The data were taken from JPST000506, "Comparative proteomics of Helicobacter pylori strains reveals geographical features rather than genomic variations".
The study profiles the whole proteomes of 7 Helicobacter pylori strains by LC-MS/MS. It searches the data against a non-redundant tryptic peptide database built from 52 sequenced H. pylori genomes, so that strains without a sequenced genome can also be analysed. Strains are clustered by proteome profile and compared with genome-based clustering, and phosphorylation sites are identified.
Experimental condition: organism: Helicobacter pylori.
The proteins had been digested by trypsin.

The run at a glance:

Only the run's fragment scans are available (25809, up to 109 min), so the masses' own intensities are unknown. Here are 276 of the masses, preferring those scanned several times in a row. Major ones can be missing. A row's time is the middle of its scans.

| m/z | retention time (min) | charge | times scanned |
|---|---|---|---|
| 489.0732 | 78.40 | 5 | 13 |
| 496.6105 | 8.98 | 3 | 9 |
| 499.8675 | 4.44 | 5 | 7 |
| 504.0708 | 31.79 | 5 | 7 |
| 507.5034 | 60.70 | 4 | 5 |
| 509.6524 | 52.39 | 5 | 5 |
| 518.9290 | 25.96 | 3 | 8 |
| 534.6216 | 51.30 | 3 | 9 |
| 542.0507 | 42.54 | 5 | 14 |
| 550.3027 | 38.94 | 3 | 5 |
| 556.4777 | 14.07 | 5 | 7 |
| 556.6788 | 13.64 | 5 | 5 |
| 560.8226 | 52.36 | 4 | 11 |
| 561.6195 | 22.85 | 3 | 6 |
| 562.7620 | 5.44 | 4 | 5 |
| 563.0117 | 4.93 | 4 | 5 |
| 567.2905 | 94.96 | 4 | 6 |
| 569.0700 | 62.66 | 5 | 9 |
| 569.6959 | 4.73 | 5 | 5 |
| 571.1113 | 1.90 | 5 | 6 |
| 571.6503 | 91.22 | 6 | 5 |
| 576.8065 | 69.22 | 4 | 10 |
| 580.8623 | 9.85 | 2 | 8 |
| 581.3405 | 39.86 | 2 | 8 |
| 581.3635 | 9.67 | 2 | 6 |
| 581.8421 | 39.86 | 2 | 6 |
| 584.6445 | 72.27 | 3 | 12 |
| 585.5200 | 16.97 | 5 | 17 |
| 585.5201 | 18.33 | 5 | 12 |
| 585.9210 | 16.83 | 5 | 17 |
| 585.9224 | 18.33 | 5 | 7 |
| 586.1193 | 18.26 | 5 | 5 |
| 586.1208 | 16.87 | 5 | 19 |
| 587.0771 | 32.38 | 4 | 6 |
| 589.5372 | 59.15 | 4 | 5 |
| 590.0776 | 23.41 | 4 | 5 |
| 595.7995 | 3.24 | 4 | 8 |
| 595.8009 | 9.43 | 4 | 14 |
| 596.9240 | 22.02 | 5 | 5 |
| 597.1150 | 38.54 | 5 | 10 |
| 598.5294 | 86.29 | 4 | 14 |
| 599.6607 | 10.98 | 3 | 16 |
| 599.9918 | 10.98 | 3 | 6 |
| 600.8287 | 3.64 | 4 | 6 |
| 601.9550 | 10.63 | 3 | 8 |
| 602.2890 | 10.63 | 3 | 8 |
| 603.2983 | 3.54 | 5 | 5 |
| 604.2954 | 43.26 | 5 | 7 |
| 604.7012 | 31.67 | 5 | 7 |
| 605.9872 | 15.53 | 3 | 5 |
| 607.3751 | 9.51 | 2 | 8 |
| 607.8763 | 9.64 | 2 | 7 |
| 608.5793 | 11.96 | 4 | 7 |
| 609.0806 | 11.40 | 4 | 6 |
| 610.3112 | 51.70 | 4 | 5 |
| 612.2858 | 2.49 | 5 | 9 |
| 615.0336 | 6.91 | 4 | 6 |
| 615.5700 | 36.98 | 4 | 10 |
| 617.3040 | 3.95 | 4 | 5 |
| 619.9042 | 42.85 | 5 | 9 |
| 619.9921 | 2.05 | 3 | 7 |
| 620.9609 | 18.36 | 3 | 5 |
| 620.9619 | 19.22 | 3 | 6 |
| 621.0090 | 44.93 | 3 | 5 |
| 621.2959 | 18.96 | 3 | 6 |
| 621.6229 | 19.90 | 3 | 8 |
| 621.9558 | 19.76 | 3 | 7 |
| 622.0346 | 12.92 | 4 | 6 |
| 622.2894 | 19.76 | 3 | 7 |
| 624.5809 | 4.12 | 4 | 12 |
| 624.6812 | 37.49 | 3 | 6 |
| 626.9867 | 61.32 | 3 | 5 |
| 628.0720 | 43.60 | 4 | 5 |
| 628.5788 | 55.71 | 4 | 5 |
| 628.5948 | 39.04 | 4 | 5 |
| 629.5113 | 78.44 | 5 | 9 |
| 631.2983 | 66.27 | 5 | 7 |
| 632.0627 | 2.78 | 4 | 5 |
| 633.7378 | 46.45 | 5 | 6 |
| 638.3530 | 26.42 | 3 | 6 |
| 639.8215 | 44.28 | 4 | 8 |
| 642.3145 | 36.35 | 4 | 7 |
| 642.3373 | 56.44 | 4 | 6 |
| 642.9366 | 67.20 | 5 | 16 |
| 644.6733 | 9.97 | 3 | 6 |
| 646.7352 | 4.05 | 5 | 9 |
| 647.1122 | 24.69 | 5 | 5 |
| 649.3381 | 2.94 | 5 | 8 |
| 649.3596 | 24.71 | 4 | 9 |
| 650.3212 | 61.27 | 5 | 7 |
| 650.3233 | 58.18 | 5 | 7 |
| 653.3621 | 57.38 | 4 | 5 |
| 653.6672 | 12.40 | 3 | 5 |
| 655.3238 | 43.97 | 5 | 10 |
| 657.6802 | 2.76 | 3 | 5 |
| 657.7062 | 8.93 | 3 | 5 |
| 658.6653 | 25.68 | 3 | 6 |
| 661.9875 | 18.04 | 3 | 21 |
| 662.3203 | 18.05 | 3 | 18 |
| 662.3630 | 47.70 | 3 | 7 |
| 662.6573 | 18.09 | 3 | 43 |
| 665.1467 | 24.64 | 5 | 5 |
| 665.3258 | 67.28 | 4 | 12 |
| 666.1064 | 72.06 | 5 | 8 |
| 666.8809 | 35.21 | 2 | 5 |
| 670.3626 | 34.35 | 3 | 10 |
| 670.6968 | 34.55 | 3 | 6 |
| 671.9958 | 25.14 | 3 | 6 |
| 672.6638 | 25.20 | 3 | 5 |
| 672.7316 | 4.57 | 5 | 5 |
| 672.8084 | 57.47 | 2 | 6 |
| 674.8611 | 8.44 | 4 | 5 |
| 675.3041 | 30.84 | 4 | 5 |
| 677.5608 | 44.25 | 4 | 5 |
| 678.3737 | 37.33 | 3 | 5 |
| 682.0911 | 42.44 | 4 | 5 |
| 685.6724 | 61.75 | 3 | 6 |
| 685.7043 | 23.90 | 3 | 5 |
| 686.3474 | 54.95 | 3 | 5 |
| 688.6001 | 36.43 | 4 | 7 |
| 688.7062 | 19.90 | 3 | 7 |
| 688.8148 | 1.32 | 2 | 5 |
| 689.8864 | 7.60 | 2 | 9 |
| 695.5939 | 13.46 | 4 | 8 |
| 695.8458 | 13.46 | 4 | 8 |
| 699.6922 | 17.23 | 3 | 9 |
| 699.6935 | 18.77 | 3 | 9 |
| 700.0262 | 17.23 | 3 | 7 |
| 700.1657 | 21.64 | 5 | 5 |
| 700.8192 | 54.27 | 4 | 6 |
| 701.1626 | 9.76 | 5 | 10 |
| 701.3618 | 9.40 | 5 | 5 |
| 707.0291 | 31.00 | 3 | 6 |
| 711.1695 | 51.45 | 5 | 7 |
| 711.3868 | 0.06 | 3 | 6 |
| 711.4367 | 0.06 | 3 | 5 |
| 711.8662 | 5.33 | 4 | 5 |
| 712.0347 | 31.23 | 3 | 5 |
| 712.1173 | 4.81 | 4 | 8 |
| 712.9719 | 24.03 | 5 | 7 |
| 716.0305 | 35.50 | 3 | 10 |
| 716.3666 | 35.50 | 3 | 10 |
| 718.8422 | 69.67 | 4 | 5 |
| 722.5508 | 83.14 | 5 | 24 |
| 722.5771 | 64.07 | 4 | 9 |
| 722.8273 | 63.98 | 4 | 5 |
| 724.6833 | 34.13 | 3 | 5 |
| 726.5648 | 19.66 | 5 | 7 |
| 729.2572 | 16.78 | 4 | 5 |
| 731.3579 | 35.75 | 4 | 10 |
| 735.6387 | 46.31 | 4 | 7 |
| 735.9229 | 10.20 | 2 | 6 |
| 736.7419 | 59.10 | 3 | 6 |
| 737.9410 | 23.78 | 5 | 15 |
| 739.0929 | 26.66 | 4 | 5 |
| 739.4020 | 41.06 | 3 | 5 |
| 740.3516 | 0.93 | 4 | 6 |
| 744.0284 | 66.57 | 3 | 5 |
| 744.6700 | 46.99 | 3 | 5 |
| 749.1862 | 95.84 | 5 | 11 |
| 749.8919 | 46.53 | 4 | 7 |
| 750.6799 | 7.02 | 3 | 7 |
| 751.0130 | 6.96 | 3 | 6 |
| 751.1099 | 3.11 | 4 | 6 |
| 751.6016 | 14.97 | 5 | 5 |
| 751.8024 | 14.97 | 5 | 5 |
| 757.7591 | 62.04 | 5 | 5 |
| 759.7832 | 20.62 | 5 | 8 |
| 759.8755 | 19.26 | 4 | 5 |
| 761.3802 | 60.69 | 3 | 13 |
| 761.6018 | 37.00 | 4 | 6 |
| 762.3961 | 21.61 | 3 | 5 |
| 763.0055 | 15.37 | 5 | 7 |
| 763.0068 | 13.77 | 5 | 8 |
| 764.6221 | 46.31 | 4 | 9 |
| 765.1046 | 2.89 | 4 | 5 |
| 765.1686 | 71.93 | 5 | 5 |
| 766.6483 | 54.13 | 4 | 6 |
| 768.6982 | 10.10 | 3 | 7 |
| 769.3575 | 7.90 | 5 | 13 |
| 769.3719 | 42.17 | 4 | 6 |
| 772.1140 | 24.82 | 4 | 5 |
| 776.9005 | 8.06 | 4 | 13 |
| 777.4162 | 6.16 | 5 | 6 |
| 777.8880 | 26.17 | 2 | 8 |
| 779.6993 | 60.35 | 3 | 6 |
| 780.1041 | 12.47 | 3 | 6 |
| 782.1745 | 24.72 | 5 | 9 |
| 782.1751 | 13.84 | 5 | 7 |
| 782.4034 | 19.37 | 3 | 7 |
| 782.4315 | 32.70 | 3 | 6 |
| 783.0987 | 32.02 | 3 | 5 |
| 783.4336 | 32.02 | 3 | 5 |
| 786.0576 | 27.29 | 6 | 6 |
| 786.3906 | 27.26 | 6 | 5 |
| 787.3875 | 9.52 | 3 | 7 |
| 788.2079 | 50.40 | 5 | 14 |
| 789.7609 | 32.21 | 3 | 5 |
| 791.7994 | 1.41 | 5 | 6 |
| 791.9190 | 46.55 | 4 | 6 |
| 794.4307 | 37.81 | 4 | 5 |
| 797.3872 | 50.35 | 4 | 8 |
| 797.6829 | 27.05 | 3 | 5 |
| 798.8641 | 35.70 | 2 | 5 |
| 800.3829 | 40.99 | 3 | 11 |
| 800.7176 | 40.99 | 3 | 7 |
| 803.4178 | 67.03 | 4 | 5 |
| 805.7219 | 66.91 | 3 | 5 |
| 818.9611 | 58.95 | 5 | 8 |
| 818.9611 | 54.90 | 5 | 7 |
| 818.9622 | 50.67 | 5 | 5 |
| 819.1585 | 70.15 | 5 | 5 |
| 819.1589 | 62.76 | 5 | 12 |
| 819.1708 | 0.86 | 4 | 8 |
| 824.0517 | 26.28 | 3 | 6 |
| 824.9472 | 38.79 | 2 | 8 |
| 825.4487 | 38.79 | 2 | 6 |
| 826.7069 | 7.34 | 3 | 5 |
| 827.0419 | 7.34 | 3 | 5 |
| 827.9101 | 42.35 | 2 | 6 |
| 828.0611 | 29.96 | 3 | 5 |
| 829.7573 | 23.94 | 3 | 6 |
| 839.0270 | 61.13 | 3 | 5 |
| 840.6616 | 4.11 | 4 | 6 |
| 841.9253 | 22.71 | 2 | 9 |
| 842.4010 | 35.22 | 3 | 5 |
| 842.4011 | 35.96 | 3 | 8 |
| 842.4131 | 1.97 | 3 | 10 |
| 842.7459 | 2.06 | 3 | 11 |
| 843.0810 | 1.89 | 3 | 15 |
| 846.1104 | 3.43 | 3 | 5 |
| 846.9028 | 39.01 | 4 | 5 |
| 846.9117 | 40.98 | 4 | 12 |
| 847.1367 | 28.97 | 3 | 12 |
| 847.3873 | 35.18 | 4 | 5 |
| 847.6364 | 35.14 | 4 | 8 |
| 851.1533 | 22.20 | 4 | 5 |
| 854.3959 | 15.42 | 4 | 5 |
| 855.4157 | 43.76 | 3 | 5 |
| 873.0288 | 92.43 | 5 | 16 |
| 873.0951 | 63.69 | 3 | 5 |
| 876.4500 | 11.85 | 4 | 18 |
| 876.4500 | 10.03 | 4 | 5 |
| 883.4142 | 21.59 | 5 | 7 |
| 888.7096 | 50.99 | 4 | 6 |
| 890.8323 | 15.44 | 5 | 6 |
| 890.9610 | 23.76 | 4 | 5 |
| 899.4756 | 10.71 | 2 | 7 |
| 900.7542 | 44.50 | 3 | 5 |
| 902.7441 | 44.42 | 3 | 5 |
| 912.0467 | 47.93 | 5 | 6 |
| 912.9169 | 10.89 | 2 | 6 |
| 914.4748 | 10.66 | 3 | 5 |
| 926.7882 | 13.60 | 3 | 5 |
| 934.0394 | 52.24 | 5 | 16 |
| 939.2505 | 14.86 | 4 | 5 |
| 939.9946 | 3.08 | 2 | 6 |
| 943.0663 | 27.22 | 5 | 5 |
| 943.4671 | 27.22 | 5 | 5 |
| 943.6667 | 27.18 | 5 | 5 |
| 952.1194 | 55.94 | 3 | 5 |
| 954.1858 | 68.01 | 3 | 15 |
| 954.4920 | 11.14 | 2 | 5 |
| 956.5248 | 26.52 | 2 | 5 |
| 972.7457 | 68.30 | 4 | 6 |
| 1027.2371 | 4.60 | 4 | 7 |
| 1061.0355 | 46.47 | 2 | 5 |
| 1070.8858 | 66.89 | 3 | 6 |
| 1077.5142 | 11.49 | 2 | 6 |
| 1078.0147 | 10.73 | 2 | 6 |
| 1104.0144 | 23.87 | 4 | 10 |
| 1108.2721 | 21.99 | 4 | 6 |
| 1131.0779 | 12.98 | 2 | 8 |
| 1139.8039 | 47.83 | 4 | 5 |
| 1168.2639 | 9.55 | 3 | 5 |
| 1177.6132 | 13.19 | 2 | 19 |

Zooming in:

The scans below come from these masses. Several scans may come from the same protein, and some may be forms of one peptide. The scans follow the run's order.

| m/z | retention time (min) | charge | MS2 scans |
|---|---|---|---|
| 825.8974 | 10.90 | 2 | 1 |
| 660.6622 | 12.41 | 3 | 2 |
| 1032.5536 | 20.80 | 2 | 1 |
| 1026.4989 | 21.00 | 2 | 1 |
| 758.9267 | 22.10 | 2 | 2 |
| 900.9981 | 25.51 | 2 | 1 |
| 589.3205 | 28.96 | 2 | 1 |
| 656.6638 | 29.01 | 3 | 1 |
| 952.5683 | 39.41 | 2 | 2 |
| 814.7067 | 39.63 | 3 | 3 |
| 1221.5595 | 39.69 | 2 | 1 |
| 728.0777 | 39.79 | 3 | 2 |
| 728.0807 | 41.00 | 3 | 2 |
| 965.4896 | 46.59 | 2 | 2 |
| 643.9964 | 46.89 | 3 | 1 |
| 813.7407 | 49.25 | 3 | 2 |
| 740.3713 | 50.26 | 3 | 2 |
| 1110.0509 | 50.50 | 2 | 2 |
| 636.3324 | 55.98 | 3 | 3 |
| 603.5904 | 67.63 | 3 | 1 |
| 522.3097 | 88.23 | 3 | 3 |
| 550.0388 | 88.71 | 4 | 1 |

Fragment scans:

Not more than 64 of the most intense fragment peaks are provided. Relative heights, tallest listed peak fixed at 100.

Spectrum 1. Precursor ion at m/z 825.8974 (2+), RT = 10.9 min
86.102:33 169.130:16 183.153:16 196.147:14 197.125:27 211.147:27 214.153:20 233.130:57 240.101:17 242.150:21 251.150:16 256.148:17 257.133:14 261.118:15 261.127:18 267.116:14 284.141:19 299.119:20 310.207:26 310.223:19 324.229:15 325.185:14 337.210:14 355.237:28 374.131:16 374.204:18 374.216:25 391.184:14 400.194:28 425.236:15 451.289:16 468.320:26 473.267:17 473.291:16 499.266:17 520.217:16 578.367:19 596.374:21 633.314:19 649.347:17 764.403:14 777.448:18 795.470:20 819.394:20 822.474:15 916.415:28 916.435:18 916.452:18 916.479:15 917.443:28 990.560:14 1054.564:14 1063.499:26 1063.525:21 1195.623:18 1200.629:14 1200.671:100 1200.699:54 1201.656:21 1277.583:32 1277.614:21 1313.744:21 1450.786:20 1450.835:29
Interpretation: M[Oxidation]LIDVFPWIEDEK (99%)
Protein: Chemotaxis protein CheV1 (cheV1, O24864)
Marked peaks:
233.13 a2
261.13 b2
374.22 b3
391.18 y3
520.22 y4
633.31 y5
819.39 y6
916.44 y7
1063.50 y8
1277.61 y10
Another precursor seems to contribute: QILIQQALGSNDPIVYVHLPIILDETSGKK (4+), giving b2 242.15, b3 355.24, b4 468.32, b7 795.47, y13 1450.84

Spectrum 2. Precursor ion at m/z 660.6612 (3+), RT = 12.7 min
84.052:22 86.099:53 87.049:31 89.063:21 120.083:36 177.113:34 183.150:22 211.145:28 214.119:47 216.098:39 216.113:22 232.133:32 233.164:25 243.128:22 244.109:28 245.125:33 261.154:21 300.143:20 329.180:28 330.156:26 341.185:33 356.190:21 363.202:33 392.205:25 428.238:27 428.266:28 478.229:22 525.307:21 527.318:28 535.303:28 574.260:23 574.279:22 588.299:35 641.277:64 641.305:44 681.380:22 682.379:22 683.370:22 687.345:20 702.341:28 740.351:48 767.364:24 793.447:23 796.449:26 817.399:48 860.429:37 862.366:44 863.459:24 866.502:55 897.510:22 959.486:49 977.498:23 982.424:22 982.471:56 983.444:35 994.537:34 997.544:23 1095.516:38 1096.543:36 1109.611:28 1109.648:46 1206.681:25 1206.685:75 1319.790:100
Interpretation: GWTVNLGGVLGGQVYDSTR picked at isotope +1 (40%); GWTVNLGGVLGGQ[Deamidated]VYDSTR (15%); GWTVN[Deamidated]LGGVLGGQVYDSTR (5%)
Protein: Outer membrane beta-barrel protein HofC (EC574_07940, A0A438TN65), if the peptide is right
Marked peaks (top candidate):
86.10 immonium L/I
216.11 a2
244.11 b2
363.20 y3
478.23 y4
641.28 y5
740.35 y6
982.47 y9
997.54 b10

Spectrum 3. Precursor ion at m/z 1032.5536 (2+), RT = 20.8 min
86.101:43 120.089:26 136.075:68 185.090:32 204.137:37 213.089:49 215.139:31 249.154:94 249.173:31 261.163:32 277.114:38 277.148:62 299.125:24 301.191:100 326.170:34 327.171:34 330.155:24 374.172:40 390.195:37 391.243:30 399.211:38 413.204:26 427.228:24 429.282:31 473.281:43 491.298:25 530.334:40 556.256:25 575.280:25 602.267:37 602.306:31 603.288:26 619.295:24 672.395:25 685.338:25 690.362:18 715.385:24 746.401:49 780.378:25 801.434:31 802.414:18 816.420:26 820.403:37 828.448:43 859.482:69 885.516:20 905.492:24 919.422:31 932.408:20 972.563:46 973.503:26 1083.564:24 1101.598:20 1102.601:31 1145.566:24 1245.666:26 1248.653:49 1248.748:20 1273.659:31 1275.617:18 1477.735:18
Interpretation: YILTPDIFEILSETKPGK (90%)
Protein: UTP--glucose-1-phosphate uridylyltransferase (galU, A0A0K9MLR4)
Marked peaks:
136.08 immonium Y
204.14 y2
301.19 y3
326.17 internal PDI
429.28 y4
473.28 b4-H2O
530.33 y5
672.40 y12-H2O²⁺
746.40 y7
859.48 y8
972.56 y9
1101.60 y10

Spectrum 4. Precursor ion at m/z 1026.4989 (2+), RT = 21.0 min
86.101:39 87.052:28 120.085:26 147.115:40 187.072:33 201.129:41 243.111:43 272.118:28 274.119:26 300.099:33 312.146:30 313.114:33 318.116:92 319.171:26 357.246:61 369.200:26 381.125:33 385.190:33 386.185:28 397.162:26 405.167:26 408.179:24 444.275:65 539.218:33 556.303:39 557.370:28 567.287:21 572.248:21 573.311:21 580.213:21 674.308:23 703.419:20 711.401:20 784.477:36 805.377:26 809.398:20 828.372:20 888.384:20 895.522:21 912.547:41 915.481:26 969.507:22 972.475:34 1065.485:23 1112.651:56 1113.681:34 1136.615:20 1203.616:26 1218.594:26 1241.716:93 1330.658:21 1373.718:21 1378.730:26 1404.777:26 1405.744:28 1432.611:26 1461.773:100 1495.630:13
Interpretation: EGMLC[Carbamidomethyl]GYESIQNLLSPLK (99%)
Protein: Cag pathogenicity island protein (HP0522, Q75XQ7)
Marked peaks:
147.12 y1
187.07 b2
300.10 b3-H2O
318.12 b3
357.25 y3
444.28 y4
557.37 y5
784.48 y7
895.52 y8-NH3
912.55 y8
1112.65 y10
1241.72 y11
1404.78 y12
1461.77 y13
1495.63 b13

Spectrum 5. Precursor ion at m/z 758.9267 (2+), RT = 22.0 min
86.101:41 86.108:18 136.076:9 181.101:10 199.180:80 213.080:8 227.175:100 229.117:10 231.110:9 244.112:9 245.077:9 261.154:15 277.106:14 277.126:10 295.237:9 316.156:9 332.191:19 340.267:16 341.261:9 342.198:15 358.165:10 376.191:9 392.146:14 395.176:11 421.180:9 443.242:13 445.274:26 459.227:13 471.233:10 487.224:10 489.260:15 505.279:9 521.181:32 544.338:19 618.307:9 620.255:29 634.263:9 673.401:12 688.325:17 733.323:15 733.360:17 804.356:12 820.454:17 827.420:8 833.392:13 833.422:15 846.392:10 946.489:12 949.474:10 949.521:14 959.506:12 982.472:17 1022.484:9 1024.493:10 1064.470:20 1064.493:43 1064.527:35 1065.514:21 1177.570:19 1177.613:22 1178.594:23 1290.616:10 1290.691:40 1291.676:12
Interpretation: LILIDEFEVLANK (99%)
Protein: Potassium transporter TrkA (F7218_00895, A0A7K1NZ18)
Marked peaks:
199.18 a2
227.18 b2
261.15 y2
332.19 y3
392.15 internal DEF
445.27 y4
544.34 y5
673.40 y6
820.45 y7
1064.53 y9
1177.61 y10
1290.69 y11

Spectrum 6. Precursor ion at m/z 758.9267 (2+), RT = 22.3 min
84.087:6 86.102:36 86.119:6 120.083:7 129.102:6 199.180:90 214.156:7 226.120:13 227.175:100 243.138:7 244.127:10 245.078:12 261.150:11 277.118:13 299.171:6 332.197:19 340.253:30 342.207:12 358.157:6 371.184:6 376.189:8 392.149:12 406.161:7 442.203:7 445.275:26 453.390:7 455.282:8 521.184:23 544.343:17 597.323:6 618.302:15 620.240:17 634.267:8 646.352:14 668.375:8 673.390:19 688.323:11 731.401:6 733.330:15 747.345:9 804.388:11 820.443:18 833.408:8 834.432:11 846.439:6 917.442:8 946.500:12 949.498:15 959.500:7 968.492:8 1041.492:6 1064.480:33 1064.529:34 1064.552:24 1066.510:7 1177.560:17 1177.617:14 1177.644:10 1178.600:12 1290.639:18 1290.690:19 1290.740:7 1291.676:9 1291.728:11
Same precursor as scan 5 and at about the same time. Recurring here: scan 5's y3, y4, y5, y6, y7, y9, y10 and y11.
Interpretation: LILIDEFEVLANK (99%)
Protein: Potassium transporter TrkA (F7218_00895, A0A7K1NZ18)
Marked peaks:
120.08 immonium F
129.10 y1-H2O
199.18 a2
227.18 b2
244.13 y2-NH3
245.08 internal DE
277.12 internal EF
299.17 internal LAN
332.20 y3
340.25 b3
358.16 internal IDE
376.19 internal FEV
406.16 internal EFE
445.28 y4
521.18 internal DEFE
544.34 y5
673.39 y6
820.44 y7
949.50 y8
1064.53 y9
1177.62 y10
1290.69 y11

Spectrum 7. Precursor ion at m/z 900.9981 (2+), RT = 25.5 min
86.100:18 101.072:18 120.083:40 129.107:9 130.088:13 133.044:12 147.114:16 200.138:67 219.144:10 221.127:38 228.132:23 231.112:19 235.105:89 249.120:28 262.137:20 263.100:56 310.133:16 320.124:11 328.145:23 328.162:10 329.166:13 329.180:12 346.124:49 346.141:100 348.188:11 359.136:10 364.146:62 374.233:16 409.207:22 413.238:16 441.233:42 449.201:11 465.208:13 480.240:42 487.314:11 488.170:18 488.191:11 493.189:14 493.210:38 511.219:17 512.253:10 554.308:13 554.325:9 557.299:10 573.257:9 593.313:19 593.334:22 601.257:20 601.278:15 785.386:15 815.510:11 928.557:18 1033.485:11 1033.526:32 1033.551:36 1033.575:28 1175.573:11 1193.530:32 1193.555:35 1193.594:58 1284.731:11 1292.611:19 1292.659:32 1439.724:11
Interpretation: [Carbamidomethyl]-AVTTSDQILNTLLNLK (40%)
Protein: Flagellar hook protein FlgE (flgE, P50610), if the peptide is right
Marked peaks:
101.07 a1
130.09 y1-NH3
147.11 y1
200.14 a2
228.13 b2
329.18 b3
374.23 y3
487.31 y4
815.51 y7
928.56 y8
1284.73 y11

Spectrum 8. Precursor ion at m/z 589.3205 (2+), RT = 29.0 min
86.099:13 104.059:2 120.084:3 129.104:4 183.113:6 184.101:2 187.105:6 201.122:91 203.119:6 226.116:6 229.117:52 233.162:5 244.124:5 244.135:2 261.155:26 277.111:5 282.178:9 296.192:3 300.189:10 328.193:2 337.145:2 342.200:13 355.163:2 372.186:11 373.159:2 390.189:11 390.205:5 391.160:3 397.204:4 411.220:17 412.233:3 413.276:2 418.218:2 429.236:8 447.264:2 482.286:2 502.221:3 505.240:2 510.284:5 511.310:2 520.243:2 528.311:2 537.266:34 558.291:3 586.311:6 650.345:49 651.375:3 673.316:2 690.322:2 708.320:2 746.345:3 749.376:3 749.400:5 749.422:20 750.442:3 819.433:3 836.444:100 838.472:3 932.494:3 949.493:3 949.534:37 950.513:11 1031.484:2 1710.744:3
Interpretation: DLLSVLFENK (99%)
Protein: Type I restriction enzyme endonuclease subunit (F7218_02800, A0A7K1NZC9)
Marked peaks:
86.10 immonium L/I
187.11 internal SV
201.12 a2
229.12 b2
261.16 y2
282.18 internal LSV-H2O
300.19 internal LSV
342.20 b3
372.19 y3-H2O
390.21 y3
391.16 internal FEN
411.22 b4-H2O
413.28 internal LLSV
429.24 b4
510.28 b5-H2O
520.24 y4-NH3
528.31 b5
537.27 y4
650.35 y5
749.42 y6
819.43 y7-NH3
836.44 y7
932.49 y8-NH3
949.53 y8

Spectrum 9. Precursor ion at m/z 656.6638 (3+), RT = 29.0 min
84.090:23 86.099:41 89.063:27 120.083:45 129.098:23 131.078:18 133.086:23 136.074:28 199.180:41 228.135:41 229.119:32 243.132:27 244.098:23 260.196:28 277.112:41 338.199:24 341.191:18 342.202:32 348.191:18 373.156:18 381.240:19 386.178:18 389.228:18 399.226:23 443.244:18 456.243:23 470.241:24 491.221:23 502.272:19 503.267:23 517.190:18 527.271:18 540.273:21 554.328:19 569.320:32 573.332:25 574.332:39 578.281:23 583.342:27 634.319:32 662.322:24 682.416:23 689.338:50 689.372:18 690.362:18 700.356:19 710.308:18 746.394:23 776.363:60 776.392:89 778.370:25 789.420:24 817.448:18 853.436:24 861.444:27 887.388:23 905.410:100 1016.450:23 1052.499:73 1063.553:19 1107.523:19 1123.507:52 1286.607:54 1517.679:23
Interpretation: GAVVELLYAFESGNEEIK (99%)
Protein: Transcription antitermination protein NusB (nusB, O24853)
Marked peaks:
86.10 immonium L/I
120.08 immonium F
136.07 immonium Y
228.14 b3
260.20 y2
342.20 internal VEL
348.19 internal LYA
399.23 internal AVVE
456.24 b5
569.32 b6
682.42 b7
689.34 y6
776.39 y7
905.41 y8
1052.50 y9
1123.51 y10
1286.61 y11

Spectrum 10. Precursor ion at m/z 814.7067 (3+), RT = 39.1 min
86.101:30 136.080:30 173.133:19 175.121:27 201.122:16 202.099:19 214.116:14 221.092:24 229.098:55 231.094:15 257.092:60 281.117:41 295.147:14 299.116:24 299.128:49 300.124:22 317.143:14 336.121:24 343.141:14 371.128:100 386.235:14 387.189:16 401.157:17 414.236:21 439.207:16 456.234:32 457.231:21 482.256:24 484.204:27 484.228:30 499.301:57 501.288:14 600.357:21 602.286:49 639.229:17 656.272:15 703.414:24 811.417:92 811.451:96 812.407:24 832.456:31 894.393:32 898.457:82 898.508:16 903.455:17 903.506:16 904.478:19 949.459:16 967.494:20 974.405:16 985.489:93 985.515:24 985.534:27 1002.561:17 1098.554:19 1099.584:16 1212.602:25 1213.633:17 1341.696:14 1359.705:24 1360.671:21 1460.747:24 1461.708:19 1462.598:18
Interpretation: C[Pyro-carbamidomethyl]LNIGDYYTFNLSSPNTPNLR (75%)
Protein: Dihydroorotate dehydrogenase (quinone) (pyrD, O25655), if the peptide is right
Marked peaks:
175.12 y1
229.10 a2
257.09 b2
336.12 internal GDY
343.14 a3
484.23 b4
499.30 y4
600.36 y5
656.27 b6
811.45 y7
812.41 y14²⁺
898.46 y8
967.49 y9-H2O
985.52 y9
1341.70 y12-H2O
1359.71 y12
1460.75 y13

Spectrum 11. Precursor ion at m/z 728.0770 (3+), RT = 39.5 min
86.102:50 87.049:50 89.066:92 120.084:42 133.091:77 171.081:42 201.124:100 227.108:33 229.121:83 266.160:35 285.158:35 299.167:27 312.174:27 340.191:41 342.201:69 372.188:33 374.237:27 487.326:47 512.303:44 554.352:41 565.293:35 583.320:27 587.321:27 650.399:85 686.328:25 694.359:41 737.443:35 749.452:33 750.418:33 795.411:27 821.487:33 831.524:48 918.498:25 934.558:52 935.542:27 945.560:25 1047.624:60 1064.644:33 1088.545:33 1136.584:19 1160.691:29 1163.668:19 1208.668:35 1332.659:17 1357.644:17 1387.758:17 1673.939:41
Interpretation: DILLVAGNPEILNAVYLQVK (90%)
Protein: Potassium transporter TrkA (F7218_00895, A0A7K1NZ18)
Marked peaks:
201.12 a2
229.12 b2
342.20 b3
374.24 y3
487.33 y4
554.35 b5
650.40 y5
749.45 y6
1047.62 y9
1160.69 y10

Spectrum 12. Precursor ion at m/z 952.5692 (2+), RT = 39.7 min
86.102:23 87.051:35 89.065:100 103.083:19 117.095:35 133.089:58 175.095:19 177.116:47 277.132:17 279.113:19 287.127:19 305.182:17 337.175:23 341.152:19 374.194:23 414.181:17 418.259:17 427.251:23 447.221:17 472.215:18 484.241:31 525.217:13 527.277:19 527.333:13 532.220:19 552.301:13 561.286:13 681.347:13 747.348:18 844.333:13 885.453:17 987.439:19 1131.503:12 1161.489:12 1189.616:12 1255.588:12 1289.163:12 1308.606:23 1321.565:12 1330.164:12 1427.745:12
Interpretation: no reliable match

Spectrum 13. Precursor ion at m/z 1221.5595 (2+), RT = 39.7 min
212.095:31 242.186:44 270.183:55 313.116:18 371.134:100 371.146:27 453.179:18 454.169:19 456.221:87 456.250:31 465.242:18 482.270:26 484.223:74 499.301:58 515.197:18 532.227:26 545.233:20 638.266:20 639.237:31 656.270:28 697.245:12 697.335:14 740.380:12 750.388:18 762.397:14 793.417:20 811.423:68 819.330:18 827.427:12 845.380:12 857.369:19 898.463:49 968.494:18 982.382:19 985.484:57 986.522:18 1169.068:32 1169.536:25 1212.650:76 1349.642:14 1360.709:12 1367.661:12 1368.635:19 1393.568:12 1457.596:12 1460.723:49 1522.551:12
Interpretation: C[Carbamidomethyl]LN[Ammonia-loss]IGDYYTFNLSSPNTPNLR (40%)
Protein: Dihydroorotate dehydrogenase (quinone) (pyrD, O25655), if the peptide is right
Marked peaks:
371.13 b3
482.27 y4-NH3
484.22 b4
499.30 y4
638.27 b6-H2O
639.24 b6-NH3
656.27 b6
793.42 y7-H2O
811.42 y7
819.33 b7
898.46 y8
968.49 y9-NH3
982.38 b8
985.48 y9
1212.65 y11
1460.72 y13

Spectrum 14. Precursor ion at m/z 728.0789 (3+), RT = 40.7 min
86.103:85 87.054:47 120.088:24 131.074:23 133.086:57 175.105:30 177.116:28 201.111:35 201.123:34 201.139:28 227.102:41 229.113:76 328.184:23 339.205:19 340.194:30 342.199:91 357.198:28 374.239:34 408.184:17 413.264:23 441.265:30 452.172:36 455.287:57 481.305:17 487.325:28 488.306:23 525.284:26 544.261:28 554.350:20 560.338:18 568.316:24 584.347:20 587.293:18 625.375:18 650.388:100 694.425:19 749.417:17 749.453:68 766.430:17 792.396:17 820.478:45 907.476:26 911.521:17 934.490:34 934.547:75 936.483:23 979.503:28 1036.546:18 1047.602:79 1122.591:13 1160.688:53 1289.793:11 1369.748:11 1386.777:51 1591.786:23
The same precursor as scan 11. The peaks in common include scan 11's b3, b5, y3, y4, y5, y6, y9 and y10.
Interpretation: DILLVAGNPEILNAVYLQVK (99%)
Protein: Potassium transporter TrkA (F7218_00895, A0A7K1NZ18)
Marked peaks:
87.05 immonium N
201.12 a2
229.11 b2
342.20 b3
374.24 y3
455.29 b4
487.33 y4
554.35 b5
650.39 y5
749.45 y6
820.48 y7
934.55 y8
1047.60 y9
1160.69 y10
1369.75 y12-NH3
1386.78 y12

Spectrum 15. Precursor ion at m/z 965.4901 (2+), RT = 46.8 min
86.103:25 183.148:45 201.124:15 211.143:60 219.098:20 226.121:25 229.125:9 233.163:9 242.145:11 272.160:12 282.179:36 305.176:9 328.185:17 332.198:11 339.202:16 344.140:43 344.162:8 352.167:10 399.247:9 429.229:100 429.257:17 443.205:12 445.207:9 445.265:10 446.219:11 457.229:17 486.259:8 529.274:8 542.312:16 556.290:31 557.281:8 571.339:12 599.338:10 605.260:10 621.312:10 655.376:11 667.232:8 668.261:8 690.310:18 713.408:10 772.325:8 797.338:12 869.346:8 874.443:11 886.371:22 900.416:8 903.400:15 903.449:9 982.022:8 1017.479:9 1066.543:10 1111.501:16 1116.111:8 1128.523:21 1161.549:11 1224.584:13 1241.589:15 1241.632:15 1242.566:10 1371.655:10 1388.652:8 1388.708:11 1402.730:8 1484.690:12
Interpretation: LAFLNDDNPQIFIPIAE (90%)
Protein: Potassium transporter TrkA (F7218_00895, A0A7K1NZ18)
Marked peaks:
219.10 y2
282.18 internal PIA
332.20 b3
339.20 internal PQI
429.23 y4
542.31 y5
1111.50 b10-NH3
1128.52 b10
1224.58 b11-NH3
1241.63 b11
1371.66 y12
1388.71 b12

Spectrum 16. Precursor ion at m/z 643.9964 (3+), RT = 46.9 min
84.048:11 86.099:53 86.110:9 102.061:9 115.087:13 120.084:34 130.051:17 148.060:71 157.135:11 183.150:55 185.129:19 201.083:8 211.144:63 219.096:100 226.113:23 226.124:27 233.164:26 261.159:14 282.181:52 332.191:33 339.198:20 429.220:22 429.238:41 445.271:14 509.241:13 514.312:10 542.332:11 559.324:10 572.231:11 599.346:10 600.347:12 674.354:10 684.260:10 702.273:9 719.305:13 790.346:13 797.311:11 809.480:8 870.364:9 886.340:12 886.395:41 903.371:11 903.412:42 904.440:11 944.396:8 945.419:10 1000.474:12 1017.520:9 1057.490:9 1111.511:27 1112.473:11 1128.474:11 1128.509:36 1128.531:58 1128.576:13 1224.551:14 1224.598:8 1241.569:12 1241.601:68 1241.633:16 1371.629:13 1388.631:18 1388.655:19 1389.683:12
Same neutral mass as scan 15, in a different charge state and at about the same time. Recurring here: scan 15's b3, b10, y2 and y4.
Interpretation: LAFLNDDNPQIFIPIAE (99%)
Protein: Potassium transporter TrkA (F7218_00895, A0A7K1NZ18)
Marked peaks:
86.10 immonium L/I
130.05 y1-H2O
148.06 y1
157.14 a2
183.15 internal IP-CO
185.13 b2
201.08 y2-H2O
211.14 internal IP
219.10 y2
233.16 internal FL-CO
261.16 internal FL
282.18 internal PIA
332.19 b3
429.24 y4
559.32 b5
674.35 b6
886.40 b8-NH3
903.41 b8
1000.47 b9
1111.51 b10-NH3
1128.53 b10
1224.60 b11-NH3
1241.60 b11

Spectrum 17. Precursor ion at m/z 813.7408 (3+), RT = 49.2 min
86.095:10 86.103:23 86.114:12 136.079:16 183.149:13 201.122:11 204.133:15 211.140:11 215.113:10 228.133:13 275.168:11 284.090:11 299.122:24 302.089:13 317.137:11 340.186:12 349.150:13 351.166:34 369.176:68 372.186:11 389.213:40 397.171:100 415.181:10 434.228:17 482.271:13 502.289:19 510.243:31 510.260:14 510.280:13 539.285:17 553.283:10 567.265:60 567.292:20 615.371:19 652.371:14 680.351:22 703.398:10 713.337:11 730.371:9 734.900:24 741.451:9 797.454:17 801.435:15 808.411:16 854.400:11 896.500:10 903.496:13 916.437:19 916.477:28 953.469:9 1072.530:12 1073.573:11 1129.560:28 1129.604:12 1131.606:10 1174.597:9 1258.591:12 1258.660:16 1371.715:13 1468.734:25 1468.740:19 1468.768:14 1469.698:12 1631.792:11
Interpretation: MLNLAHQVGQTLNPENLTGNFK (30%); MLNLAHQVGQTINPENLTGNFK (30%)
Protein: a variant or close relative of Adhesin-binding fucosylated histo-blood group antigen (babB, Q7WV77), if the peptide is right
Marked peaks (top candidate):
86.10 immonium L/I
340.19 y6²⁺
510.26 y9²⁺
680.35 b6
808.41 b7

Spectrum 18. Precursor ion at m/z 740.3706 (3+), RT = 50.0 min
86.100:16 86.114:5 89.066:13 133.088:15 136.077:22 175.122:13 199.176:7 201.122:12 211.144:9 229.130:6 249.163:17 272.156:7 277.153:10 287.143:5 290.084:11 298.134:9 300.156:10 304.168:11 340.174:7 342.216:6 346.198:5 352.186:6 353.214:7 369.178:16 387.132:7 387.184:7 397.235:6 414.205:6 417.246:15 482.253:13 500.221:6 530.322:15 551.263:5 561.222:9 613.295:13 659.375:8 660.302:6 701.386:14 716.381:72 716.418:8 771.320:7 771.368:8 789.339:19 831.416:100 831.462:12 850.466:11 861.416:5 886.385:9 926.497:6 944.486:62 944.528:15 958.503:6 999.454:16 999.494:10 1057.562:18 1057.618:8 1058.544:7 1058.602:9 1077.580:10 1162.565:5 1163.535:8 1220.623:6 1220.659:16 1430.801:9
Interpretation: EVSALC[Carbamidomethyl]EPLYLIDGELLER (65%); EVSAIC[Carbamidomethyl]EPLYLIDGELLER (35%)
Protein: 4-hydroxythreonine-4-phosphate dehydrogenase (pdxA, A0ABD7CET5)
Marked peaks (top candidate):
136.08 immonium Y
175.12 y1
201.12 a2
211.14 internal PL
277.15 internal LY
298.13 b3-H2O
300.16 internal GEL
304.17 y2
369.18 b4-H2O
387.13 internal C[Carbamidomethyl]EP
387.18 b4
417.25 y3
482.25 b5-H2O
500.22 internal LC[Carbamidomethyl]EP
530.32 y4
659.38 y5
660.30 b6
716.38 y6
771.32 b7-H2O
789.34 b7
831.42 y7
886.39 b8
926.50 y8-H2O
944.49 y8
999.49 b9
1162.57 b10
1220.66 y10
1430.80 y12

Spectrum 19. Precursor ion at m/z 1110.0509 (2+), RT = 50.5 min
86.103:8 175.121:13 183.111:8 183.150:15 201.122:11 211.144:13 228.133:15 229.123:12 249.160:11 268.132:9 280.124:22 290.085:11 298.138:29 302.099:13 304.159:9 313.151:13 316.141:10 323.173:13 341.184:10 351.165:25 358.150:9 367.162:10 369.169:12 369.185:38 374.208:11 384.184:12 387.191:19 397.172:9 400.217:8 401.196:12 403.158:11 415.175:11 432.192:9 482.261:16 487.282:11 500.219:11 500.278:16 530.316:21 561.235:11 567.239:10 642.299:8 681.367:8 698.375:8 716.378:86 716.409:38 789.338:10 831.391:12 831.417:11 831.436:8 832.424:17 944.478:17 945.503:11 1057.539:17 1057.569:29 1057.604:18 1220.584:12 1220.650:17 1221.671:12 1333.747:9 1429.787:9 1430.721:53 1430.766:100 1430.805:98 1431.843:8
Interpretation: EVSALC[Carbamidomethyl]EPLYLIDGELLER (65%); EVSAIC[Carbamidomethyl]EPLYLIDGELLER (35%)
Protein: 4-hydroxythreonine-4-phosphate dehydrogenase (pdxA, A0ABD7CET5)
Marked peaks (top candidate):
175.12 y1
201.12 a2
229.12 b2
298.14 b3-H2O
302.10 internal DGE
304.16 y2
369.19 b4-H2O
374.21 internal PLY
387.19 b4
400.22 y3-NH3
432.19 internal SALC[Carbamidomethyl]
482.26 b5-H2O
500.22 internal LC[Carbamidomethyl]EP
500.28 b5
642.30 b6-H2O
698.38 y6-H2O
716.41 y6
789.34 b7
831.42 y7
1057.60 y9
1220.65 y10
1333.75 y11
1430.81 y12

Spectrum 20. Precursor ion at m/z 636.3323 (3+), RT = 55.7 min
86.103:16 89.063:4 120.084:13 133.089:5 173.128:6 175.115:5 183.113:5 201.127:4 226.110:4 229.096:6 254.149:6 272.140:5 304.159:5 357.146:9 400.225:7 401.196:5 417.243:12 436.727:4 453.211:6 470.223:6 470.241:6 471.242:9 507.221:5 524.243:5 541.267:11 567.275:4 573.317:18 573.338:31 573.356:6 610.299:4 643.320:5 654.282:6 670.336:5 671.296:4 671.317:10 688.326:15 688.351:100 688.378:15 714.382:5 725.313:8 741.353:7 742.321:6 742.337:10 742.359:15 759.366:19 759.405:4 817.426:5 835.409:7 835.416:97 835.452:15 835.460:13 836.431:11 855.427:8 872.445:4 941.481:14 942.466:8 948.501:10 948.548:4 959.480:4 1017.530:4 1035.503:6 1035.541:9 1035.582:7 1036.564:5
Interpretation: NNQLAFALSLFN[Deamidated]GVLER (99%)
Protein: a variant or close relative of Transcription antitermination protein NusB (nusB, O24853)
Marked peaks:
120.08 immonium F
175.12 y1
229.10 b2
304.16 y2
357.15 b3
400.23 y3-NH3
417.24 y3
453.21 b4-NH3
470.24 b4
524.24 b5-NH3
541.27 b5
573.34 y5
670.34 b6-H2O
671.32 b6-NH3
688.35 b6
741.35 b7-H2O
742.36 b7-NH3
759.37 b7
817.43 y7-H2O
835.42 y7
855.43 b8-NH3
872.45 b8
941.48 b9-H2O
942.47 b9-NH3
948.50 y8
959.48 b9
1017.53 y9-H2O
1035.54 y9

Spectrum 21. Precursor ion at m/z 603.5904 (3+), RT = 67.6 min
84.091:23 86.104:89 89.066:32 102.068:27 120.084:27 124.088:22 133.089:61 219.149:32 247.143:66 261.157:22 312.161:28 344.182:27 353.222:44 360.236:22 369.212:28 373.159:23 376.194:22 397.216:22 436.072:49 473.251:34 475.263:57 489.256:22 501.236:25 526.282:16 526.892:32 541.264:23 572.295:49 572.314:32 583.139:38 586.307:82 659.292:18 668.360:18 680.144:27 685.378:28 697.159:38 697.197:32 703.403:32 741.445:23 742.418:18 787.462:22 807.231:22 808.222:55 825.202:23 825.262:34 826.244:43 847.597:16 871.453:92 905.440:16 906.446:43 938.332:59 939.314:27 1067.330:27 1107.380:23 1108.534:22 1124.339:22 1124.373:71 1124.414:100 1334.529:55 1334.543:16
Interpretation: not identified

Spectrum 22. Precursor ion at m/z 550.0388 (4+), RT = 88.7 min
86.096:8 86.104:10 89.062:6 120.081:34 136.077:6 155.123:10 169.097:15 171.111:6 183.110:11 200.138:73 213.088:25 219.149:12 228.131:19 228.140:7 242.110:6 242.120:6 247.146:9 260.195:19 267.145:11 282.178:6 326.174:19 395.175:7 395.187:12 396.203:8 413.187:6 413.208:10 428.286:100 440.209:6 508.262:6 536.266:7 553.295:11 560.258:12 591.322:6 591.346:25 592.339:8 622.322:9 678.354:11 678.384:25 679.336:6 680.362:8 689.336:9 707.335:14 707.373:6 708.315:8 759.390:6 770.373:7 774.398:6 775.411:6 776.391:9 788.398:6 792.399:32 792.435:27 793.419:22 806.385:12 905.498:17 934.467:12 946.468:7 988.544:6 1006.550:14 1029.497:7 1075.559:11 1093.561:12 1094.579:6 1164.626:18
Interpretation: NLPDLSFFVASTLNSYPALK (99%)
Protein: Outer membrane protein assembly factor YaeT (A0A6F8EI13)
Marked peaks:
86.10 immonium L/I
120.08 immonium F
136.08 immonium Y
169.10 internal PA
171.11 internal VA
200.14 a2
213.09 internal PD
228.13 b2
260.20 y2
282.18 internal PAL
428.29 y4
440.21 b4
536.27 b5-NH3
553.30 b5
591.35 y5
622.32 b6-H2O
678.38 y6
707.34 internal PDLSFF
770.37 b7-NH3
774.40 y7-H2O
775.41 y7-NH3
792.44 y7
905.50 y8
934.47 b8
988.54 y9-H2O
1006.55 y9
1075.56 y10-H2O
1093.56 y10
1164.63 y11

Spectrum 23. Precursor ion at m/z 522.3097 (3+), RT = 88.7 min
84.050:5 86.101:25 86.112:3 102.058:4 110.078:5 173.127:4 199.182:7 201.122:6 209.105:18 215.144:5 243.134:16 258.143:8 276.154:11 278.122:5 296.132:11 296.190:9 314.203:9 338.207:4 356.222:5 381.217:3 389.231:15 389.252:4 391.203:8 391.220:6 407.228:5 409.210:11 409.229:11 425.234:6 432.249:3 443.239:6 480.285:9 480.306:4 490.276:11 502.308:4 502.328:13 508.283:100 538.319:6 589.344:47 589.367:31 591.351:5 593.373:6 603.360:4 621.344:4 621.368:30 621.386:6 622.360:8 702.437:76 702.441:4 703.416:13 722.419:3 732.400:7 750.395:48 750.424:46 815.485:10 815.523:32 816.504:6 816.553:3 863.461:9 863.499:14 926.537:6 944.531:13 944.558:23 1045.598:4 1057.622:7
Interpretation: HASIVIEIISLLEK (99%)
Protein: Fructose-1,6-bisphosphatase class 1 (fbp, A0A0L0Q431)
Marked peaks:
173.13 internal SI-CO
201.12 internal SI
209.11 b2
243.13 internal IE
258.14 y2-H2O
276.15 y2
278.12 b3-H2O
296.13 b3
391.20 b4-H2O
432.25 b8²⁺
490.28 b5-H2O
502.33 y4
508.28 b5
589.37 y5
593.37 a6
603.36 b6-H2O
621.37 b6
702.44 y6
722.42 a7
732.40 b7-H2O
750.42 b7
815.52 y7
863.50 b8
944.56 y8
1045.60 b10-H2O

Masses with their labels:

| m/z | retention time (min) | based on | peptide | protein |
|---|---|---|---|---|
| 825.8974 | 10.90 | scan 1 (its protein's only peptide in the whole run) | M[Oxidation]LIDVFPWIEDEK | cheV1 (rests on one peptide) |
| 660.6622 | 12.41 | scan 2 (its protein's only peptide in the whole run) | GWTVNLGGVLGGQVYDSTR picked at isotope +1 (only a guess) | Outer membrane beta-barrel protein HofC (A0A438TN65), if the peptide is right (rests on one peptide) |
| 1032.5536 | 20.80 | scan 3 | YILTPDIFEILSETKPGK | galU |
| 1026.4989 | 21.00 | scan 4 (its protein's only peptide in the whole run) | EGMLC[Carbamidomethyl]GYESIQNLLSPLK | Cag pathogenicity island protein (Q75XQ7) (rests on one peptide) |
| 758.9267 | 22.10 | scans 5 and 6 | LILIDEFEVLANK | Potassium transporter TrkA (A0A7K1NZ18) |
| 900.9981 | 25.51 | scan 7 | [Carbamidomethyl]-AVTTSDQILNTLLNLK (only a guess) | flgE, if the peptide is right |
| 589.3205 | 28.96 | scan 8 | DLLSVLFENK | Type I restriction enzyme endonuclease subunit (A0A7K1NZC9) |
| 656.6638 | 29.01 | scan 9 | GAVVELLYAFESGNEEIK | nusB |
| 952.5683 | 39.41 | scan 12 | no label | - |
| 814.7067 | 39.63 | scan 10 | C[Pyro-carbamidomethyl]LNIGDYYTFNLSSPNTPNLR (uncertain) | pyrD, if the peptide is right |
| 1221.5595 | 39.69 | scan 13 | C[Carbamidomethyl]LN[Ammonia-loss]IGDYYTFNLSSPNTPNLR (only a guess) | pyrD, if the peptide is right |
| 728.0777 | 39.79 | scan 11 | DILLVAGNPEILNAVYLQVK | Potassium transporter TrkA (A0A7K1NZ18) |
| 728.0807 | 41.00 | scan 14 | DILLVAGNPEILNAVYLQVK | Potassium transporter TrkA (A0A7K1NZ18) |
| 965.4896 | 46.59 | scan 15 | LAFLNDDNPQIFIPIAE | Potassium transporter TrkA (A0A7K1NZ18) |
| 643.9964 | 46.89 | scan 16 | LAFLNDDNPQIFIPIAE | Potassium transporter TrkA (A0A7K1NZ18) |
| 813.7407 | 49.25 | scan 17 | MLNLAHQVGQTLNPENLTGNFK (only a guess) | a variant or close relative of babB, if the peptide is right |
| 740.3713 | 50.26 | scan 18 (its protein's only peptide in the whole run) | EVSALC[Carbamidomethyl]EPLYLIDGELLER (I or L uncertain) | pdxA (rests on one peptide) |
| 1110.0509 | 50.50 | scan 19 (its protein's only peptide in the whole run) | EVSALC[Carbamidomethyl]EPLYLIDGELLER (I or L uncertain) | pdxA (rests on one peptide) |
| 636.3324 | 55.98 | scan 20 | NNQLAFALSLFN[Deamidated]GVLER | a variant or close relative of nusB |
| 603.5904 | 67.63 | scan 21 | no label | - |
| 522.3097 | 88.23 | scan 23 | HASIVIEIISLLEK | fbp |
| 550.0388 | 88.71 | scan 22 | NLPDLSFFVASTLNSYPALK | Outer membrane protein assembly factor YaeT (A0A6F8EI13) |

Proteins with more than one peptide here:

- Scans 5, 6, 11, 14, 15 and 16: 3 peptides of Potassium transporter TrkA (F7218_00895, A0A7K1NZ18). These scans cover residues 123-135, 205-224 and 464-480 of its 480 residues.
- Scans 9 and 20: 2 peptides of Transcription antitermination protein NusB (nusB, O24853) or of its close relatives.